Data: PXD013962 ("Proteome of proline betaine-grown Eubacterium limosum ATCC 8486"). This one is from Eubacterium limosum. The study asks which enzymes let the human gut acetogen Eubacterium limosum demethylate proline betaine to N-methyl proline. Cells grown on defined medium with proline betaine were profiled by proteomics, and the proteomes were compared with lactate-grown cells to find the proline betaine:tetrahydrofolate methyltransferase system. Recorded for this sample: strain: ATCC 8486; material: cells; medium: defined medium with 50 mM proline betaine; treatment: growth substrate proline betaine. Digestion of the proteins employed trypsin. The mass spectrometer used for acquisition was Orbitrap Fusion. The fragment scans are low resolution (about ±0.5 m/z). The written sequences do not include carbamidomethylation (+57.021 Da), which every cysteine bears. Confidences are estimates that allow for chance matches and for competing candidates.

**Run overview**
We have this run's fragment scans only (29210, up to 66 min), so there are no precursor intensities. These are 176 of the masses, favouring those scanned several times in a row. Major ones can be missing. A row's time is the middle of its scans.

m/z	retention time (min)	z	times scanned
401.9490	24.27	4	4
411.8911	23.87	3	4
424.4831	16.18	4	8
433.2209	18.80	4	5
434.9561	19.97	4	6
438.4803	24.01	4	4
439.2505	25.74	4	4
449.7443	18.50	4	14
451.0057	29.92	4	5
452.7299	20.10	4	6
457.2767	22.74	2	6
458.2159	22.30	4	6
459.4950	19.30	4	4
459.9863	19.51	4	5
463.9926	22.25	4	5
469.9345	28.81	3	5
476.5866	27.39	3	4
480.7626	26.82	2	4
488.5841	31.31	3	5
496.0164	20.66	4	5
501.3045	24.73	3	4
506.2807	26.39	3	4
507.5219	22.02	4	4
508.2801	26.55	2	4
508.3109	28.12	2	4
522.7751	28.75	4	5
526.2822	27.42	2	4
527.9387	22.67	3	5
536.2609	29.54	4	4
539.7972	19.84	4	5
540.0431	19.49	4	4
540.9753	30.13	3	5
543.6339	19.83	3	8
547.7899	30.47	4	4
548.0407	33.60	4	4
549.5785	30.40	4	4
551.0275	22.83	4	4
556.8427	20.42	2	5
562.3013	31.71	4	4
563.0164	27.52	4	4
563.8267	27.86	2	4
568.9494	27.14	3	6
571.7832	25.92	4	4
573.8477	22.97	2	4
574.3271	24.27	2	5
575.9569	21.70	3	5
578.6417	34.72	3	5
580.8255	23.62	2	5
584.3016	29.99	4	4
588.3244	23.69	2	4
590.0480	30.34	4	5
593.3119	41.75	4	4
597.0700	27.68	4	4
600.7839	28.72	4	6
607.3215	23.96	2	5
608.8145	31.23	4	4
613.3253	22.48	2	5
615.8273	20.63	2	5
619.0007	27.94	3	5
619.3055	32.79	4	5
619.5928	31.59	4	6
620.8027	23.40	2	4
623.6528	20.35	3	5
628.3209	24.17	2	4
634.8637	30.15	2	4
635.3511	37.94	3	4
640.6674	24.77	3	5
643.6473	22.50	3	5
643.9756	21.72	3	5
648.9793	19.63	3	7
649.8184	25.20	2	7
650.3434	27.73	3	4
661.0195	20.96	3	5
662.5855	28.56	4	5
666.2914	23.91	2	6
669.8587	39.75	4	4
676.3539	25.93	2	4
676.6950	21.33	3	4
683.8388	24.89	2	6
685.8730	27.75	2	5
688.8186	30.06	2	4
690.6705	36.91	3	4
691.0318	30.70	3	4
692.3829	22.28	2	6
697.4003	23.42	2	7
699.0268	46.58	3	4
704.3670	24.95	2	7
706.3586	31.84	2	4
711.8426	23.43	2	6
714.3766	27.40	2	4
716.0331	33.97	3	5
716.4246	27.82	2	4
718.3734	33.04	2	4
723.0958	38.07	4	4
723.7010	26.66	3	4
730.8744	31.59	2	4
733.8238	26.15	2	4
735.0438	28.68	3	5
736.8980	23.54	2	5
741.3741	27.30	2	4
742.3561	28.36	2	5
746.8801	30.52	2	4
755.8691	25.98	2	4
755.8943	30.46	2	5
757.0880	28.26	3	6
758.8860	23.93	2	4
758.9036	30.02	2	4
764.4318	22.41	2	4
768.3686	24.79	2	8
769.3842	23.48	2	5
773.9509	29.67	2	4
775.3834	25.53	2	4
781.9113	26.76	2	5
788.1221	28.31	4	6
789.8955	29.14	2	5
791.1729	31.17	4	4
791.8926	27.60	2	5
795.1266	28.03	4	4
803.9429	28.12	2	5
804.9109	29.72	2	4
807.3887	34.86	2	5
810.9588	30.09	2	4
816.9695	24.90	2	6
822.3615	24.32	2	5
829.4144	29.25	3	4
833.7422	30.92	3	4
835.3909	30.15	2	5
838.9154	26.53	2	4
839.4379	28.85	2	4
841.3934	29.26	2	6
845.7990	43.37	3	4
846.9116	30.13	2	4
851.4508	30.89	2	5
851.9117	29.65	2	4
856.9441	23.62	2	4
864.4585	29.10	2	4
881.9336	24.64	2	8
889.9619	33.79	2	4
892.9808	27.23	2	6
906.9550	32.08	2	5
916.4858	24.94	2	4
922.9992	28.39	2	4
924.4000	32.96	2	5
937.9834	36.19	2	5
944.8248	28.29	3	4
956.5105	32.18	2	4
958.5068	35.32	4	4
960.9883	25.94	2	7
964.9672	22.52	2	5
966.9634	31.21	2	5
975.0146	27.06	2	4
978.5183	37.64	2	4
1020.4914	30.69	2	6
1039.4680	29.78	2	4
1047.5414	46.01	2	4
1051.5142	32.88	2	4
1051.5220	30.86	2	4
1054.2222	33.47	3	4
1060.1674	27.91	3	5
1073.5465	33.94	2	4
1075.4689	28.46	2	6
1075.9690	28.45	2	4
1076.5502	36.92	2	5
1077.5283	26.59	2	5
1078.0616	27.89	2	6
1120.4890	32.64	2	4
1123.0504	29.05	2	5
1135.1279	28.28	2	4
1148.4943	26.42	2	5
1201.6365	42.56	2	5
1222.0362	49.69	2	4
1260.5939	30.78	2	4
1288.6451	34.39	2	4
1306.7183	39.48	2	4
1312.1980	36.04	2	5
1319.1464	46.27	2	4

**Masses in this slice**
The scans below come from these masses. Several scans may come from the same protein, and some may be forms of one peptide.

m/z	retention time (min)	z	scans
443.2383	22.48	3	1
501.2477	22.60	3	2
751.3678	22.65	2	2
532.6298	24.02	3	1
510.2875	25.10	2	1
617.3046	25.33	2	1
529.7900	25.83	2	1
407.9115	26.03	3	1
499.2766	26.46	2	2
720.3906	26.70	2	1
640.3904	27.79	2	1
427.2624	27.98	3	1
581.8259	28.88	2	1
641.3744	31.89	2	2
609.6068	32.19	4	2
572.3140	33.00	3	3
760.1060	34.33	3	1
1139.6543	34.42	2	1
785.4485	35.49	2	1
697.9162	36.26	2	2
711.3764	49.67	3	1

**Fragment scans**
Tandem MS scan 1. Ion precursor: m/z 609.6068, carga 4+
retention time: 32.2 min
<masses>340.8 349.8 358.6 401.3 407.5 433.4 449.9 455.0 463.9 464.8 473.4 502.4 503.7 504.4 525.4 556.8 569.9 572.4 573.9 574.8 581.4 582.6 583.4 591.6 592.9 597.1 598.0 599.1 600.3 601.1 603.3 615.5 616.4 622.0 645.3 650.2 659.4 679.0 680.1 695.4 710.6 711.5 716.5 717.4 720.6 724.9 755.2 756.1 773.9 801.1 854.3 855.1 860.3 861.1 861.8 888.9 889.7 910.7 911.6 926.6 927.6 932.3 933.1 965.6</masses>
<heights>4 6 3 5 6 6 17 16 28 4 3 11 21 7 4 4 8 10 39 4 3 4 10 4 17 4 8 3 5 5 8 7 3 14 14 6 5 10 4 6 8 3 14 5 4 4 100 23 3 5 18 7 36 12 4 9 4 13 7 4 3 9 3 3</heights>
Identified fragments: 401.3: y3+; 502.4: y4+; 615.5: y5+; 755.2: y13++; 860.3: y15++; 573.9: y15+++; 888.9: y16++; 592.9: y16+++; 932.3: y17++; 622.0: y17+++; 473.4: b5+; 572.4: b6+; 659.4: b7+; 926.6: b10+; 463.9: b10++; 854.3: b17++; 910.7: b18++; 645.3: b19+++; 679.0: b20+++; 616.4: y5+ M+1; 927.6: b10+ M+1
Candidate: RTGASVSGPIPLPTDKEIITILR isolated at M+1 [confident, 99%]

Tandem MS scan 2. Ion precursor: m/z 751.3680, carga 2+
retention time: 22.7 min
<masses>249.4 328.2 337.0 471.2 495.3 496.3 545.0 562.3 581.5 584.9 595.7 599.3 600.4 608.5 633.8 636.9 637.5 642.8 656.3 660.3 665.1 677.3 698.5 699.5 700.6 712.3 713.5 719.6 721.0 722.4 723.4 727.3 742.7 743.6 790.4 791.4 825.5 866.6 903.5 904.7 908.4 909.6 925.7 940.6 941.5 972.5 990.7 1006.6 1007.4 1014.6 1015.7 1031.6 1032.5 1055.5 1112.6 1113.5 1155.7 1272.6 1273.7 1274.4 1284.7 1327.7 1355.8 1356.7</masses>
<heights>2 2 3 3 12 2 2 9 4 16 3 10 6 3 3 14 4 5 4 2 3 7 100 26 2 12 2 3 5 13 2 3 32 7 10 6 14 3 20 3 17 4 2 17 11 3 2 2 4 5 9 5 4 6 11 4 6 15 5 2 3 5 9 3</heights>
Identified fragments: 562.3: y5+; 677.3: y6+; 790.4: y7+; 903.5: y8+; 1031.6: y9+; 584.9: y10++; 471.2: b4+; 599.3: b5+; 712.3: b6+; 825.5: b7+; 940.6: b8+; 1155.7: b10+; 1355.8: b12+; 660.3: y6-NH3+; 1014.6: y9-NH3+; 1327.7: a12+; 742.7: p-H2O++; 791.4: y7+ M+1; 904.7: y8+ M+1; 941.5: b8+ M+1; 1356.7: b12+ M+1
Candidate: AFDHQLLDQSAEK [confident, 99%]

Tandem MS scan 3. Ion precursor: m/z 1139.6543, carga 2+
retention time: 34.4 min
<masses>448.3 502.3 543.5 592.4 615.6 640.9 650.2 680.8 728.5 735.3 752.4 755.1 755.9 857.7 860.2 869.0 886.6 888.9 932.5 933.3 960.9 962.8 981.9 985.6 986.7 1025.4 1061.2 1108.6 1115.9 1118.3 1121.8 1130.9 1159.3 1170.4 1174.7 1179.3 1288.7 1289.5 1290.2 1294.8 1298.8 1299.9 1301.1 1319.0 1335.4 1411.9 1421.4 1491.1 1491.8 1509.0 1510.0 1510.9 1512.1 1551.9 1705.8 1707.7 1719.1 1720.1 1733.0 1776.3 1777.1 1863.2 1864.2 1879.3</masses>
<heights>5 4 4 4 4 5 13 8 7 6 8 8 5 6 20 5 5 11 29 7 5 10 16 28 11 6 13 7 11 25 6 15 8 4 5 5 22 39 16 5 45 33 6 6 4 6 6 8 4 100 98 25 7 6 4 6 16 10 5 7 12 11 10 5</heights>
Identified fragments: 502.3: y4+; 615.6: y5+; 728.5: y6+; 857.7: y7+; 985.6: y8+; 1298.8: y11+; 650.2: y11++; 1411.9: y12+; 1509.0: y13+; 755.1: y13++; 1719.1: y15+; 860.2: y15++; 1776.3: y16+; 1863.2: y17+; 932.5: y17++; 981.9: y18++; 1777.1: b18+; 640.9: y11-H2O++; 752.4: b9-H2O+; 888.9: y16++ or b18++; 1130.9: p-H2O++; 986.7: y8+ M+1; 1299.9: y11+ M+1; 1510.0: y13+ M+1; 1720.1: y15+ M+1; 1864.2: y17+ M+1
Candidate: TGASVSGPIPLPTDKEIITILR [confident, 99%]

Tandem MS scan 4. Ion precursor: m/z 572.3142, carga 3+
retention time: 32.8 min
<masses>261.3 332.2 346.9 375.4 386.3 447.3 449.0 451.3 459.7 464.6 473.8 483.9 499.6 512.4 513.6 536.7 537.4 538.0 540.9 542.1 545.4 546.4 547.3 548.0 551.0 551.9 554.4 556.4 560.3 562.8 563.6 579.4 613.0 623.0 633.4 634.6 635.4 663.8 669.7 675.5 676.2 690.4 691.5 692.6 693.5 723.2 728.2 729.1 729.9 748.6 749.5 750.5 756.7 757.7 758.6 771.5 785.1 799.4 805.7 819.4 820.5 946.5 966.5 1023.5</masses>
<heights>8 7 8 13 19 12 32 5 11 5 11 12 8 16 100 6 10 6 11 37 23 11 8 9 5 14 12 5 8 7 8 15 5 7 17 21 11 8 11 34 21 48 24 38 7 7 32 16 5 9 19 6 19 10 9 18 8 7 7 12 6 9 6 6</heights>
Identified fragments: 261.3: y3+; 332.2: y4+; 447.3: y5+; 633.4: y6+; 690.4: y7+; 819.4: y8+; 966.5: y9+; 483.9: y9++; 1023.5: y10+; 512.4: y10++; 579.4: b5+; 346.9: b6++; 749.5: b7+; 375.4: b7++; 449.0: b8++; 513.6: b9++; 542.1: b10++; 728.2: b13++; 756.7: b14++; 785.1: b15++; 692.6: b6+ or b12++; 691.5: y7+ M+1; 750.5: b7+ M+1; 820.5: y8+ M+1
Candidate: RIPVIIGFEGWDAGGK [confident, 99%]

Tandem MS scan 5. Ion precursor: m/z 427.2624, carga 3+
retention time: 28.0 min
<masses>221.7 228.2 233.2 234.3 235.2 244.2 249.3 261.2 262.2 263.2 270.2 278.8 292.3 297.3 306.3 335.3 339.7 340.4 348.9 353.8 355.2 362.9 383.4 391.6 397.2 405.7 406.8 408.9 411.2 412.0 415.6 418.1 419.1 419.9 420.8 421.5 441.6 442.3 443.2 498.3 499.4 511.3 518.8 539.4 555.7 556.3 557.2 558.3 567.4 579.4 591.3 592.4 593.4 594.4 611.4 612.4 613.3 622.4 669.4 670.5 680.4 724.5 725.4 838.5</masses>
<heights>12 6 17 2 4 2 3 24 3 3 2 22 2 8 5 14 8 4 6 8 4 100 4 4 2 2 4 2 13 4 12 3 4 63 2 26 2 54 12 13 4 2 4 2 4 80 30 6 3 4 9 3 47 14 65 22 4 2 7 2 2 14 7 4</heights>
Identified fragments: 244.2: y2+; 442.3: y4+; 221.7: y4++; 556.3: y5+; 278.8: y5++; 669.4: y6+; 335.3: y6++; 270.2: b2+; 498.3: b4+; 611.4: b5+; 306.3: b5++; 724.5: b6+; 362.9: b6++; 838.5: b7+; 419.9: b7++; 518.8: b9++; 567.4: b10++; 593.4: b5-H2O+; 353.8: b6-H2O++; 421.5: p-H2O+++; 443.2: y4+ M+1; 499.4: b4+ M+1; 557.2: y5+ M+1; 594.4: b5-H2O+ M+1; 612.4: b5+ M+1; 670.5: y6+ M+1; 725.4: b6+ M+1
Candidate: RLIDILNPTPK [confident, 99%]

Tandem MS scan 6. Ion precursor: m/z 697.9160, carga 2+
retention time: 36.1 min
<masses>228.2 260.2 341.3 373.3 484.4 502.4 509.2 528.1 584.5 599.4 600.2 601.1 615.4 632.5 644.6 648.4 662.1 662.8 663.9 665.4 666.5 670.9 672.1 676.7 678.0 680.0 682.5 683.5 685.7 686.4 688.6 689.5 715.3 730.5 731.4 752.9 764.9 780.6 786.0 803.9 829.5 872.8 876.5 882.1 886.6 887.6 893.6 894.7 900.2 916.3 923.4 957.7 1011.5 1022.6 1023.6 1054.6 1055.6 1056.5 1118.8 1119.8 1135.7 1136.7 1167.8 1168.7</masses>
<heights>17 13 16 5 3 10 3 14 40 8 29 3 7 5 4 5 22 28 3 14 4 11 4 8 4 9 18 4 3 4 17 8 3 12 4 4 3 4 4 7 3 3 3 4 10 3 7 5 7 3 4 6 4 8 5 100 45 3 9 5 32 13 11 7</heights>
Identified fragments: 260.2: y2+; 373.3: y3+; 502.4: y4+; 615.4: y5+; 730.5: y6+; 829.5: y7+; 886.6: y8+; 957.7: y9+; 1054.6: y10+; 528.1: y10++; 1167.8: y11+; 584.5: y11++; 228.2: b2+; 341.3: b3+; 509.2: b5+; 665.4: b7+; 780.6: b8+; 893.6: b9+; 1022.6: b10+; 1135.7: b11+; 484.4: y4-H2O+; 648.4: b7-NH3+; 876.5: b9-NH3+; 666.5: b7+ M+1; 731.4: y6+ M+1; 887.6: y8+ M+1; 894.7: b9+ M+1; 1023.6: b10+ M+1; 1055.6: y10+ M+1; 1136.7: b11+ M+1; 1168.7: y11+ M+1
Candidate: LNLPAGVDIEIKL [confident, 99%]

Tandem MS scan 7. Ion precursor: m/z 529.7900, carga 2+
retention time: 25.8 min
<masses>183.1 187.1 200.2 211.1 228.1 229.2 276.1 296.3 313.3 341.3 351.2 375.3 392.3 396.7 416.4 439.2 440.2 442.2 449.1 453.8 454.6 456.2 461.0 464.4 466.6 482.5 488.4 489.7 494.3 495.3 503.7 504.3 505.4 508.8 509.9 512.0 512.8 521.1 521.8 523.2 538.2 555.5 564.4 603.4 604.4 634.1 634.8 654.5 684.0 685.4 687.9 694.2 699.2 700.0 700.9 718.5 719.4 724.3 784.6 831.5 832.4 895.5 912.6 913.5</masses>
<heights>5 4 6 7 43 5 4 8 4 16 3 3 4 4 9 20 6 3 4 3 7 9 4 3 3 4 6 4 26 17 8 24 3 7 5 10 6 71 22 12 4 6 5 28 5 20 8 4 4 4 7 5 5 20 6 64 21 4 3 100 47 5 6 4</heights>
Identified fragments: 375.3: y3+; 504.3: y4+; 603.4: y5+; 718.5: y6+; 831.5: y7+; 416.4: y7++; 228.1: b2+; 341.3: b3+; 456.2: b4+; 555.5: b5+; 912.6: b8+; 211.1: b2-NH3+; 439.2: b4-NH3+; 895.5: b8-NH3+; 200.2: a2+; 313.3: a3+; 521.1: p-H2O++; 440.2: b4-NH3+ M+1; 505.4: y4+ M+1; 604.4: y5+ M+1; 719.4: y6+ M+1; 832.4: y7+ M+1; 913.5: b8+ M+1
Candidate: LNLDVEVEK [confident, 99%]

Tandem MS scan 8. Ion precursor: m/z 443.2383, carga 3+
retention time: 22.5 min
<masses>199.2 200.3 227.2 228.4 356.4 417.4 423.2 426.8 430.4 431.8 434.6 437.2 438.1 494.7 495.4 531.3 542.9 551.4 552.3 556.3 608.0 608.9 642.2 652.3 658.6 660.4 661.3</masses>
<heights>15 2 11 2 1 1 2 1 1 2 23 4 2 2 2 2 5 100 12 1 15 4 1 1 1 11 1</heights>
Identified fragments: 423.2: y3+; 494.7: y8++; 551.4: y9++; 608.0: y10++; 227.2: b2+; 199.2: a2+; 437.2: p-H2O+++
Candidate: LLLHQANDFEK [confident, 99%]

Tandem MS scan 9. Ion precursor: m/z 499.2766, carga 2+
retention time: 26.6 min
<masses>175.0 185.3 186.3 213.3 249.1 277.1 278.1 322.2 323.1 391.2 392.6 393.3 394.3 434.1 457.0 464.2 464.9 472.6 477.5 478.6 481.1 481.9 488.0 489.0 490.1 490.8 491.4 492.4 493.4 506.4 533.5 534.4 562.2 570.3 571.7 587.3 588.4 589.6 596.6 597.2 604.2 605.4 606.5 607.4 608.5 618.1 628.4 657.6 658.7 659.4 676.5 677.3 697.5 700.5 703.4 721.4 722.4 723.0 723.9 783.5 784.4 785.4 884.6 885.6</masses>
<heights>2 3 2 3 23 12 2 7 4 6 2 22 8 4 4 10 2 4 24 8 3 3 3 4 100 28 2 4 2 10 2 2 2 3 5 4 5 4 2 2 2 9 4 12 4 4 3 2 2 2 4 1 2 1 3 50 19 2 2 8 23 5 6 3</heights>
Identified fragments: 175.0: y1+; 322.2: y2+; 393.3: y3+; 506.4: y4+; 607.4: y5+; 721.4: y6+; 884.6: y7+; 277.1: b2+; 391.2: b3+; 492.4: b4+; 605.4: b5+; 676.5: b6+; 703.4: y6-H2O+; 587.3: b5-H2O+; 588.4: b5-NH3+; 659.4: b6-NH3+; 249.1: a2+; 490.1: p-H2O++; 394.3: y3+ M+1; 606.5: b5+ M+1; 608.5: y5+ M+1; 677.3: b6+ M+1; 722.4: y6+ M+1; 885.6: y7+ M+1
Candidate: IYNTLAFR [confident, 99%]

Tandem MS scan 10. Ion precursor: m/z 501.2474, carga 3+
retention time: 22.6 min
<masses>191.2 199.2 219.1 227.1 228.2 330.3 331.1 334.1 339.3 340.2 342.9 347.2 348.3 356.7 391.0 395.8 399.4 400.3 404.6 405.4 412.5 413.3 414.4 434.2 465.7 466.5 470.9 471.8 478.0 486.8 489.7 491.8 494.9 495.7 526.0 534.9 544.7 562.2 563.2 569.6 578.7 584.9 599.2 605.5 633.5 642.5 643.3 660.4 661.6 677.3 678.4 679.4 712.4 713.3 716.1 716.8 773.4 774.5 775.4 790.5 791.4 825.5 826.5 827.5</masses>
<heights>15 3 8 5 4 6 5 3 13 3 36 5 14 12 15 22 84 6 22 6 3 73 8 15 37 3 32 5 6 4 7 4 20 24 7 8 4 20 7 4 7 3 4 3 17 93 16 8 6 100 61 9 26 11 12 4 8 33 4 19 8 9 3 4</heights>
Same neutral mass as scan 2, in a different charge state and at about the same time. Recurring here: that scan's b5+, b6+, b7+, y5+, y6+, y7+ and y10++.
Identified fragments: 347.2: y3+; 434.2: y4+; 562.2: y5+; 677.3: y6+; 339.3: y6++; 790.5: y7+; 395.8: y7++; 584.9: y10++; 642.5: y11++; 716.1: y12++; 219.1: b2+; 334.1: b3+; 599.2: b5+; 712.4: b6+; 356.7: b6++; 825.5: b7+; 413.3: b7++; 470.9: b8++; 534.9: b9++; 773.4: y7-NH3+; 633.5: y11-H2O++; 191.2: a2+; 563.2: y5+ M+1; 713.3: b6+ M+1; 791.4: y7+ M+1; 826.5: b7+ M+1
Candidate: AFDHQLLDQSAEK [confident, 99%]

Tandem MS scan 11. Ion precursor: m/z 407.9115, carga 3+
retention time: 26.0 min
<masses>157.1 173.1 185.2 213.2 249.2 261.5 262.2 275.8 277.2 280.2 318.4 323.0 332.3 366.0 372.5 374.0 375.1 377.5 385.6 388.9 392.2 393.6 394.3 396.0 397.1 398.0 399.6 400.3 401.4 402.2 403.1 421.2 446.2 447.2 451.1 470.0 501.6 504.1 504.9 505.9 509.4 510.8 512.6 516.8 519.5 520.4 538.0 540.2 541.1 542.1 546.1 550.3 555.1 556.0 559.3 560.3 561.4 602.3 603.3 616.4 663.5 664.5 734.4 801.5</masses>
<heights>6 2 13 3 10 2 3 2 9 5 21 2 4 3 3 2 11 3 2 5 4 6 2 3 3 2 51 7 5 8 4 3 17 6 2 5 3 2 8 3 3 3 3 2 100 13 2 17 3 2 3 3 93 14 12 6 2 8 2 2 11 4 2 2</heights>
Identified fragments: 262.2: y2+; 375.1: y3+; 446.2: y4+; 559.3: y5+; 280.2: y5++; 801.5: y7+; 519.5: y9++; 555.1: y10++; 185.2: b2+; 421.2: b4+; 550.3: b5+; 663.5: b6+; 332.3: b6++; 157.1: a2+; 402.2: p-H2O+++; 447.2: y4+ M+1; 560.3: y5+ M+1; 664.5: b6+ M+1
Candidate: IAVHEILAIDK [confident, 99%]

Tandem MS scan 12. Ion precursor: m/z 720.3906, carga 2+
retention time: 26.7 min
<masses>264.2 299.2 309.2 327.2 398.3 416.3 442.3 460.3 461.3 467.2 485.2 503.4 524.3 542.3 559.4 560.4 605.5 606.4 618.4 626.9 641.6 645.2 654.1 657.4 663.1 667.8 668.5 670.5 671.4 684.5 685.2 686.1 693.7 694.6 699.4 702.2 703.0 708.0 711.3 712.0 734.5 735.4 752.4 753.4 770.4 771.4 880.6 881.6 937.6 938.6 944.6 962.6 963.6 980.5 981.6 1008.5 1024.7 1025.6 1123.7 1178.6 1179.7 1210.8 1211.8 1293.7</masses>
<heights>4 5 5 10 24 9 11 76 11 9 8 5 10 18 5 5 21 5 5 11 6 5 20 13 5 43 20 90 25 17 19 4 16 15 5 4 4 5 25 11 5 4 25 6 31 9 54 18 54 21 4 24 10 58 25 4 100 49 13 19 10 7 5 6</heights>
Relative to scan 3, this peptide measures about 838.53 Da lighter. Shifted by that mass: that scan's y11+ to 460.3 (y4+ here), y13+ to 670.5 (y6+ here), y15+ to 880.6 (y8+ here), y16+ to 937.6 (y9+ here), y17+ to 1024.7 (y10+ here).
Identified fragments: 460.3: y4+; 670.5: y6+; 880.6: y8+; 937.6: y9+; 1024.7: y10+; 1123.7: y11+; 1210.8: y12+; 641.6: y13++; 416.3: b5+; 503.4: b6+; 657.4: b8+; 770.4: b9+; 980.5: b11+; 1178.6: b13+; 1293.7: b14+; 442.3: y4-H2O+; 299.2: b4-H2O+; 398.3: b5-H2O+; 485.2: b6-H2O+; 542.3: b7-H2O+; 752.4: b9-H2O+; 962.6: b11-H2O+; 711.3: p-H2O++; 461.3: y4+ M+1; 671.4: y6+ M+1; 771.4: b9+ M+1; 881.6: y8+ M+1; 938.6: y9+ M+1; 963.6: b11-H2O+ M+1; 981.6: b11+ M+1; 1025.6: y10+ M+1; 1179.7: b13+ M+1; 1211.8: y12+ M+1
Candidate: TGASVSGPIPLPTDK [confident, 99%]

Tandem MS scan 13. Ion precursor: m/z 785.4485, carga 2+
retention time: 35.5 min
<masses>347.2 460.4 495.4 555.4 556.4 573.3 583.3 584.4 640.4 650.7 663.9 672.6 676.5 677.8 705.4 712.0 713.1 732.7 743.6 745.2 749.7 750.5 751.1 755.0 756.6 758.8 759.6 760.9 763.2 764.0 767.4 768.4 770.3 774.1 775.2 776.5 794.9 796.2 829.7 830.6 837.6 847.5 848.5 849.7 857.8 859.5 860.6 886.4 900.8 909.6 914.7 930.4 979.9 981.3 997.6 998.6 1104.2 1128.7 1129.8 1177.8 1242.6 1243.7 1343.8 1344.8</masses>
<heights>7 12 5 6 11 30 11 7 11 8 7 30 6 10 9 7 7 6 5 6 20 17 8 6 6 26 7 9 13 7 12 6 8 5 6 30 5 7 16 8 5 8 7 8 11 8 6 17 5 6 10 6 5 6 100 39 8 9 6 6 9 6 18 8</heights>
Identified fragments: 347.2: y3+; 460.4: y4+; 997.6: y9+; 1128.7: y10+; 1242.6: y11+; 1343.8: y12+; 573.3: b5+; 555.4: b5-H2O+; 556.4: b5-NH3+; 672.6: y6+ or y12++; 776.5: p-H2O++; 998.6: y9+ M+1; 1129.8: y10+ M+1; 1243.7: y11+ M+1; 1344.8: y12+ M+1
Candidate: LITNMPIDIVLAEK [confident, 99%]

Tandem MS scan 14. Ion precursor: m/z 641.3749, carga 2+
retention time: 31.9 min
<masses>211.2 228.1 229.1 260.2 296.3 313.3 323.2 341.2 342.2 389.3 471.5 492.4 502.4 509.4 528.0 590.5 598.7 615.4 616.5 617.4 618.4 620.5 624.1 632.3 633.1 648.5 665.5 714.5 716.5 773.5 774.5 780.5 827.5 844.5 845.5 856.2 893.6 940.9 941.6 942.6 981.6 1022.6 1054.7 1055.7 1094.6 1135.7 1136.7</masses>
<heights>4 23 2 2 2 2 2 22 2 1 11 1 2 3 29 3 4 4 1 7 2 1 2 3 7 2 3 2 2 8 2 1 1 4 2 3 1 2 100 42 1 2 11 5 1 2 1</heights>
Against scan 6, the neutral mass is about 113.08 Da lighter. Recurring here: that scan's b2+, b3+, b5+, b7+, b8+, b9+, b10+ and b11+. Shifted by that mass: that scan's y3+ to 260.2 (y2+ here), y4+ to 389.3 (y3+ here), y5+ to 502.4 (y4+ here), y6+ to 617.4 (y5+ here), y8+ to 773.5 (y7+ here).
Identified fragments: 260.2: y2+; 389.3: y3+; 502.4: y4+; 617.4: y5+; 773.5: y7+; 844.5: y8+; 941.6: y9+; 471.5: y9++; 1054.7: y10+; 528.0: y10++; 228.1: b2+; 341.2: b3+; 509.4: b5+; 665.5: b7+; 780.5: b8+; 893.6: b9+; 1022.6: b10+; 1135.7: b11+; 211.2: b2-NH3+; 648.5: b7-NH3+; 618.4: y5+ M+1; 774.5: y7+ M+1; 845.5: y8+ M+1; 942.6: y9+ M+1; 1055.7: y10+ M+1; 1136.7: b11+ M+1
Candidate: LNLPAGVDIEIK [confident, 99%]

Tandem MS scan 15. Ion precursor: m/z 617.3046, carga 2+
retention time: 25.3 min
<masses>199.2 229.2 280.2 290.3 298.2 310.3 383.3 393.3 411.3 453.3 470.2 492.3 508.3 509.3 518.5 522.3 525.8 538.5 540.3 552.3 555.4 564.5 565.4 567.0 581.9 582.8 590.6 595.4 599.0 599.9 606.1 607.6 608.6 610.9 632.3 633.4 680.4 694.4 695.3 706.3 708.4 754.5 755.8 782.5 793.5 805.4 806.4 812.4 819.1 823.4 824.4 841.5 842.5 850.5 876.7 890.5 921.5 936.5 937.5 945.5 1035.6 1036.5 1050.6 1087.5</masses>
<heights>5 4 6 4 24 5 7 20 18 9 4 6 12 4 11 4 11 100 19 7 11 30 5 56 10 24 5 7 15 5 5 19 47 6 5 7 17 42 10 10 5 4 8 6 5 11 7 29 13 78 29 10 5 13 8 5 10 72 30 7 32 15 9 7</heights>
Identified fragments: 508.3: y4+; 694.4: y6+; 823.4: y7+; 936.5: y8+; 1035.6: y9+; 518.5: y9++; 567.0: y10++; 199.2: b2+; 298.2: b3+; 411.3: b4+; 540.3: b5+; 841.5: b8+; 1087.5: b10+; 805.4: y7-H2O+; 280.2: b3-H2O+; 522.3: b5-H2O+; 708.4: b7-H2O+; 383.3: a4+; 393.3: b4-H2O+ or y3+; 608.6: p-H2O++; 509.3: y4+ M+1; 695.3: y6+ M+1; 824.4: y7+ M+1; 842.5: b8+ M+1; 937.5: y8+ M+1; 1036.5: y9+ M+1
Candidate: TPVLESVDMDK [confident, 99%]

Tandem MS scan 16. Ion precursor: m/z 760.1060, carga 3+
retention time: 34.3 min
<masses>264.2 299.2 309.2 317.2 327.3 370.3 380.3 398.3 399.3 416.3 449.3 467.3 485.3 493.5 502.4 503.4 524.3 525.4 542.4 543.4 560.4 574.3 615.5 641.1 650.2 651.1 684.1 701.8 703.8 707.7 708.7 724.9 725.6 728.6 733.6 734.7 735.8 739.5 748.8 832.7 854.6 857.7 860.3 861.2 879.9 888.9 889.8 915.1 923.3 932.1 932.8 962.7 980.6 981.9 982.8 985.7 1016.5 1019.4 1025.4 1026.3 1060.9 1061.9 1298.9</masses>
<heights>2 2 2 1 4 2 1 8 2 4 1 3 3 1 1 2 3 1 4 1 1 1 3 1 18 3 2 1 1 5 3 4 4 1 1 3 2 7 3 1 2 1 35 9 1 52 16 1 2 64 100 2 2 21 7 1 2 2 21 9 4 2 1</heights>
The same neutral mass as scan 3, in a different charge state and at about the same time. The peaks in common include that scan's y5+, y11++, y15++, y17++ and y18++.
Identified fragments: 615.5: y5+; 650.2: y11++; 860.3: y15++; 932.1: y17++; 981.9: y18++; 1025.4: y19++; 1060.9: y20++; 707.7: y20+++; 416.3: b5+; 503.4: b6+; 398.3: b5-H2O+; 542.4: b7-H2O+; 888.9: y16++ or b18++; 399.3: b5-H2O+ M+1; 543.4: b7-H2O+ M+1
Candidate: TGASVSGPIPLPTDKEIITILR [confident, 99%]

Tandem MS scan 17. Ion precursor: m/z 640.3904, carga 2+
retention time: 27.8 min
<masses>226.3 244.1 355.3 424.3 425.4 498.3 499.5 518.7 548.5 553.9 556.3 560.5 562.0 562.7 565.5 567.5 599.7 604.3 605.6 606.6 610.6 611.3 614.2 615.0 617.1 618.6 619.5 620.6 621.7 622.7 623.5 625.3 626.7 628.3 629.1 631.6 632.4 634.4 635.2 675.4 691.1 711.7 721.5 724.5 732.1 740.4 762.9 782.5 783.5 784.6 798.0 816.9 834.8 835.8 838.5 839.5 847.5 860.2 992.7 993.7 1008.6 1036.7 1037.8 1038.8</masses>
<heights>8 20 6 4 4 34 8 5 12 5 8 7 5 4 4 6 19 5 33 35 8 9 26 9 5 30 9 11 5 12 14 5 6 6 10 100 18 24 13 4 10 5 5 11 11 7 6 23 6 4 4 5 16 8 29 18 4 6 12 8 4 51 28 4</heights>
Same neutral mass as scan 5, in a different charge state and at about the same time. Recurring here: that scan's b4+, b5+, b6+, b7+, y2+ and y5+.
Identified fragments: 244.1: y2+; 556.3: y5+; 782.5: y7+; 498.3: b4+; 611.3: b5+; 724.5: b6+; 838.5: b7+; 1036.7: b9+; 226.3: y2-H2O+; 424.3: y4-H2O+; 992.7: y9-H2O+; 355.3: a3+; 1008.6: a9+; 631.6: p-H2O++; 499.5: b4+ M+1; 783.5: y7+ M+1; 839.5: b7+ M+1; 993.7: y9-H2O+ M+1; 1037.8: b9+ M+1
Candidate: RLIDILNPTPK [confident, 99%]

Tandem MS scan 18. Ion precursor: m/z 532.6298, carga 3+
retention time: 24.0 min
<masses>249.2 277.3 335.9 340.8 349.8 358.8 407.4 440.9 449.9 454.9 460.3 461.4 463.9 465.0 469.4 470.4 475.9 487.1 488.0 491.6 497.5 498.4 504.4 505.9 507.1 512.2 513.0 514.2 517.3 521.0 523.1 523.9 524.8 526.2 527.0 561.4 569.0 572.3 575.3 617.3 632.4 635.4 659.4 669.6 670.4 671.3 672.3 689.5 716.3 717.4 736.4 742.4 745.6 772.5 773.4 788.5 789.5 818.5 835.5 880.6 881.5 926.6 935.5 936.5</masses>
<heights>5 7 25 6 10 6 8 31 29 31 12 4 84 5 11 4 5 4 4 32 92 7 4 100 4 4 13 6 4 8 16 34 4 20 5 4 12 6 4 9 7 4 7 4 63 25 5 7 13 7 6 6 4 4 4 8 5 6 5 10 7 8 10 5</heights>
Against scan 12, the neutral mass is about 156.10 Da heavier. The peaks in common include scan 12's y4+, y6+ and y8+. Moved by the same mass: that scan's b5+ to 572.3 (b6+ here), b6+ to 659.4 (b7+ here), b9+ to 926.6 (b10+ here).
Identified fragments: 460.3: y4+; 670.4: y6+; 335.9: y6++; 880.6: y8+; 440.9: y8++; 469.4: y9++; 513.0: y10++; 572.3: b6+; 659.4: b7+; 716.3: b8+; 358.8: b8++; 407.4: b9++; 926.6: b10+; 463.9: b10++; 569.0: b12++; 617.3: b13++; 349.8: b8-H2O++; 454.9: b10-H2O++; 461.4: y4+ M+1; 671.3: y6+ M+1; 717.4: b8+ M+1
Candidate: RTGASVSGPIPLPTDK [confident, 99%]

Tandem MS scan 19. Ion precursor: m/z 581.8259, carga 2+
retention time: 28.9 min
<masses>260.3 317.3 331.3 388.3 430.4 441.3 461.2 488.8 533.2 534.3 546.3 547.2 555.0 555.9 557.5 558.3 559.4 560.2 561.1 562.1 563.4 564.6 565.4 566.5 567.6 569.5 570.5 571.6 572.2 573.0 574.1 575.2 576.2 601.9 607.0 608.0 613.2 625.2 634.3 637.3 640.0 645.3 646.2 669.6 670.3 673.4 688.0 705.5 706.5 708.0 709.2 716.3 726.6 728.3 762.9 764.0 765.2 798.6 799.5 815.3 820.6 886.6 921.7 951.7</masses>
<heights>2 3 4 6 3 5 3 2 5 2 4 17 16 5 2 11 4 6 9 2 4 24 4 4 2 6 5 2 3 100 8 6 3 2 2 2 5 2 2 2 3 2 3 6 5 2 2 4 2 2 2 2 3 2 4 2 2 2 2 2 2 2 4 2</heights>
Identified fragments: 260.3: y2+; 331.3: y3+; 558.3: y6+; 820.6: y8+; 921.7: y9+; 441.3: b4-NH3+; 716.3: b7-NH3+; 573.0: p-H2O++; 559.4: y6+ M+1
Candidate: QLTDFGAVALK [confident, 99%]

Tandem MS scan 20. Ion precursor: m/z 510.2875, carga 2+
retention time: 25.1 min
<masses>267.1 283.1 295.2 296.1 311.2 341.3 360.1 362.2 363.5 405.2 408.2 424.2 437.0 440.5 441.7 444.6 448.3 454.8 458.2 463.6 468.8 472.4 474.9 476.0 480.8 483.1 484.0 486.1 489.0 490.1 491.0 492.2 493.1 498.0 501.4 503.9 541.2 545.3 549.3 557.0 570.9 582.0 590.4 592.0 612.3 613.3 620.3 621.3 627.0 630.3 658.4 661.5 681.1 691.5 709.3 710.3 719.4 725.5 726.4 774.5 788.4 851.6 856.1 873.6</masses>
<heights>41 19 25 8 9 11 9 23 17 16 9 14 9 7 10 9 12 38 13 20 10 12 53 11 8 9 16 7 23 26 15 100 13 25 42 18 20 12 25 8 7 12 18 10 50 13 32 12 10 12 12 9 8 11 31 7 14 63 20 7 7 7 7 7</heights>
Identified fragments: 362.2: y3+; 612.3: y5+; 725.5: y6+; 363.5: y6++; 295.2: b2+; 408.2: b3+; 545.3: b4+; 658.4: b5+; 873.6: b7+; 267.1: a2+; 501.4: p-H2O++; 613.3: y5+ M+1; 726.4: y6+ M+1
Candidate: FFIHISQK [confident, 98%]

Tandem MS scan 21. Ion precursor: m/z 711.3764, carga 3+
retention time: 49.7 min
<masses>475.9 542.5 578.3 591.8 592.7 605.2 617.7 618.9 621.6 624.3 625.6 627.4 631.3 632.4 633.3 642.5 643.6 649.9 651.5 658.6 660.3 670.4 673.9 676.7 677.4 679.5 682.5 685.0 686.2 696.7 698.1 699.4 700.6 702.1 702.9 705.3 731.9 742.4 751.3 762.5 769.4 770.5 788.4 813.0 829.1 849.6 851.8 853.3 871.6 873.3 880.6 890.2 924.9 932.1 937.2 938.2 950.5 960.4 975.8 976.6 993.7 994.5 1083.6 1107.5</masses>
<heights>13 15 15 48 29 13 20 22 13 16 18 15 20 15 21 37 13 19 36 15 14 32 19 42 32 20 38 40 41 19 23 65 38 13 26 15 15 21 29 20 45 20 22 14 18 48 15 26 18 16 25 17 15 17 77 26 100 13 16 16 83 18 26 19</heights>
Identified fragments: 631.3: y5+; 762.5: y6+; 849.6: y7+; 950.5: y8+; 682.5: y12++; 731.9: y13++; 788.4: y14++; 670.4: b6+; 769.4: b7+; 1083.6: b10+; 542.5: b10++; 591.8: b11++; 642.5: b12++; 686.2: b13++; 937.2: b17++; 993.7: b18++; 880.6: b8-H2O+ or b16++; 770.5: b7+ M+1
Candidate: QSLVELVEQGVTSMEELLK [confident, 99%]

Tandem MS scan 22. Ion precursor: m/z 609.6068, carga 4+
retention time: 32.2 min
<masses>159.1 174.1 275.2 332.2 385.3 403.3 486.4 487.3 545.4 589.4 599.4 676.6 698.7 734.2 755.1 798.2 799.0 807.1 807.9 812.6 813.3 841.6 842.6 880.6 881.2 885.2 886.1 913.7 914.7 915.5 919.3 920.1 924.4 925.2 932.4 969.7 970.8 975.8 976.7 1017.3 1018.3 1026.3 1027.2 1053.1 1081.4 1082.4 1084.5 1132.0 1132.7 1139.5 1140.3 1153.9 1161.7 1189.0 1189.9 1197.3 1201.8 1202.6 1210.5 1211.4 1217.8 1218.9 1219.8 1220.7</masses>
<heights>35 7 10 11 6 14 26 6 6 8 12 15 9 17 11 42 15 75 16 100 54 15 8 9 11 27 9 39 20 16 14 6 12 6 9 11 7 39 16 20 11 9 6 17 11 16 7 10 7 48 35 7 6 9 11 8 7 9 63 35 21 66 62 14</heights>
Identified fragments: -
Candidate: none found

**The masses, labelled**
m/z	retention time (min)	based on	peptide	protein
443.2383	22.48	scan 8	LLLHQANDFEK	Phosphate--AMP phosphotransferase (A0AAC9W3X3)
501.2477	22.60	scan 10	AFDHQLLDQSAEK	rpsJ
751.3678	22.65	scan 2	AFDHQLLDQSAEK	rpsJ
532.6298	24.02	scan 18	RTGASVSGPIPLPTDK	rpsJ
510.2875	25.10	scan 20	FFIHISQK	Phosphate--AMP phosphotransferase (A0AAC9W3X3)
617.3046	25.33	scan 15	TPVLESVDMDK	Phosphate--AMP phosphotransferase (A0AAC9W3X3)
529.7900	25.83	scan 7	LNLDVEVEK	Phosphate--AMP phosphotransferase (A0AAC9W3X3)
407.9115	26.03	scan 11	IAVHEILAIDK	ATPase, T2SS/T4P/T4SS family (A0ABT5USU2)
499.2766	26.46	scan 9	IYNTLAFR	Phosphate--AMP phosphotransferase (A0AAC9W3X3)
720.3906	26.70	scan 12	TGASVSGPIPLPTDK	rpsJ
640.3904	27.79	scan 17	RLIDILNPTPK	rpsJ
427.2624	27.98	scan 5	RLIDILNPTPK	rpsJ
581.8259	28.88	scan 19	QLTDFGAVALK	Phosphate--AMP phosphotransferase (A0AAC9W3X3)
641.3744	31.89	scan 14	LNLPAGVDIEIK	rpsJ
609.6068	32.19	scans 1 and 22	RTGASVSGPIPLPTDKEIITILR isolated at M+1	rpsJ
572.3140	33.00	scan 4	RIPVIIGFEGWDAGGK	Phosphate--AMP phosphotransferase (A0AAC9W3X3)
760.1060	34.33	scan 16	TGASVSGPIPLPTDKEIITILR	rpsJ
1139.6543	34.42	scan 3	TGASVSGPIPLPTDKEIITILR	rpsJ
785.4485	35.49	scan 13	LITNMPIDIVLAEK	ATPase, T2SS/T4P/T4SS family (A0ABT5USU2)
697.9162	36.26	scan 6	LNLPAGVDIEIKL	rpsJ
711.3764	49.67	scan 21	QSLVELVEQGVTSMEELLK	ATPase, T2SS/T4P/T4SS family (A0ABT5USU2)

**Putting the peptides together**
- Scans 1, 2, 3, 5, 6, 10, 12, 14, 16, 17 and 18: 8 peptides of Small ribosomal subunit protein uS10 (rpsJ, A0AAC9QT46). These scans cover residues 12-24, 31-53, 72-82 and 90-102 of its 102 residues.
- Scans 4, 7, 8, 9, 15, 19 and 20: 7 peptides of Phosphate--AMP phosphotransferase (B2M23_14815, A0AAC9W3X3). These scans cover residues 5-13, 124-134, 146-153, 219-226, 255-265, 294-309 and 394-404 of its 495 residues.
- Scans 11, 13 and 21: 3 peptides of ATPase, T2SS/T4P/T4SS family (PTZ04_17395, A0ABT5USU2). These scans cover residues 117-130, 494-504 and 534-552 of its 558 residues.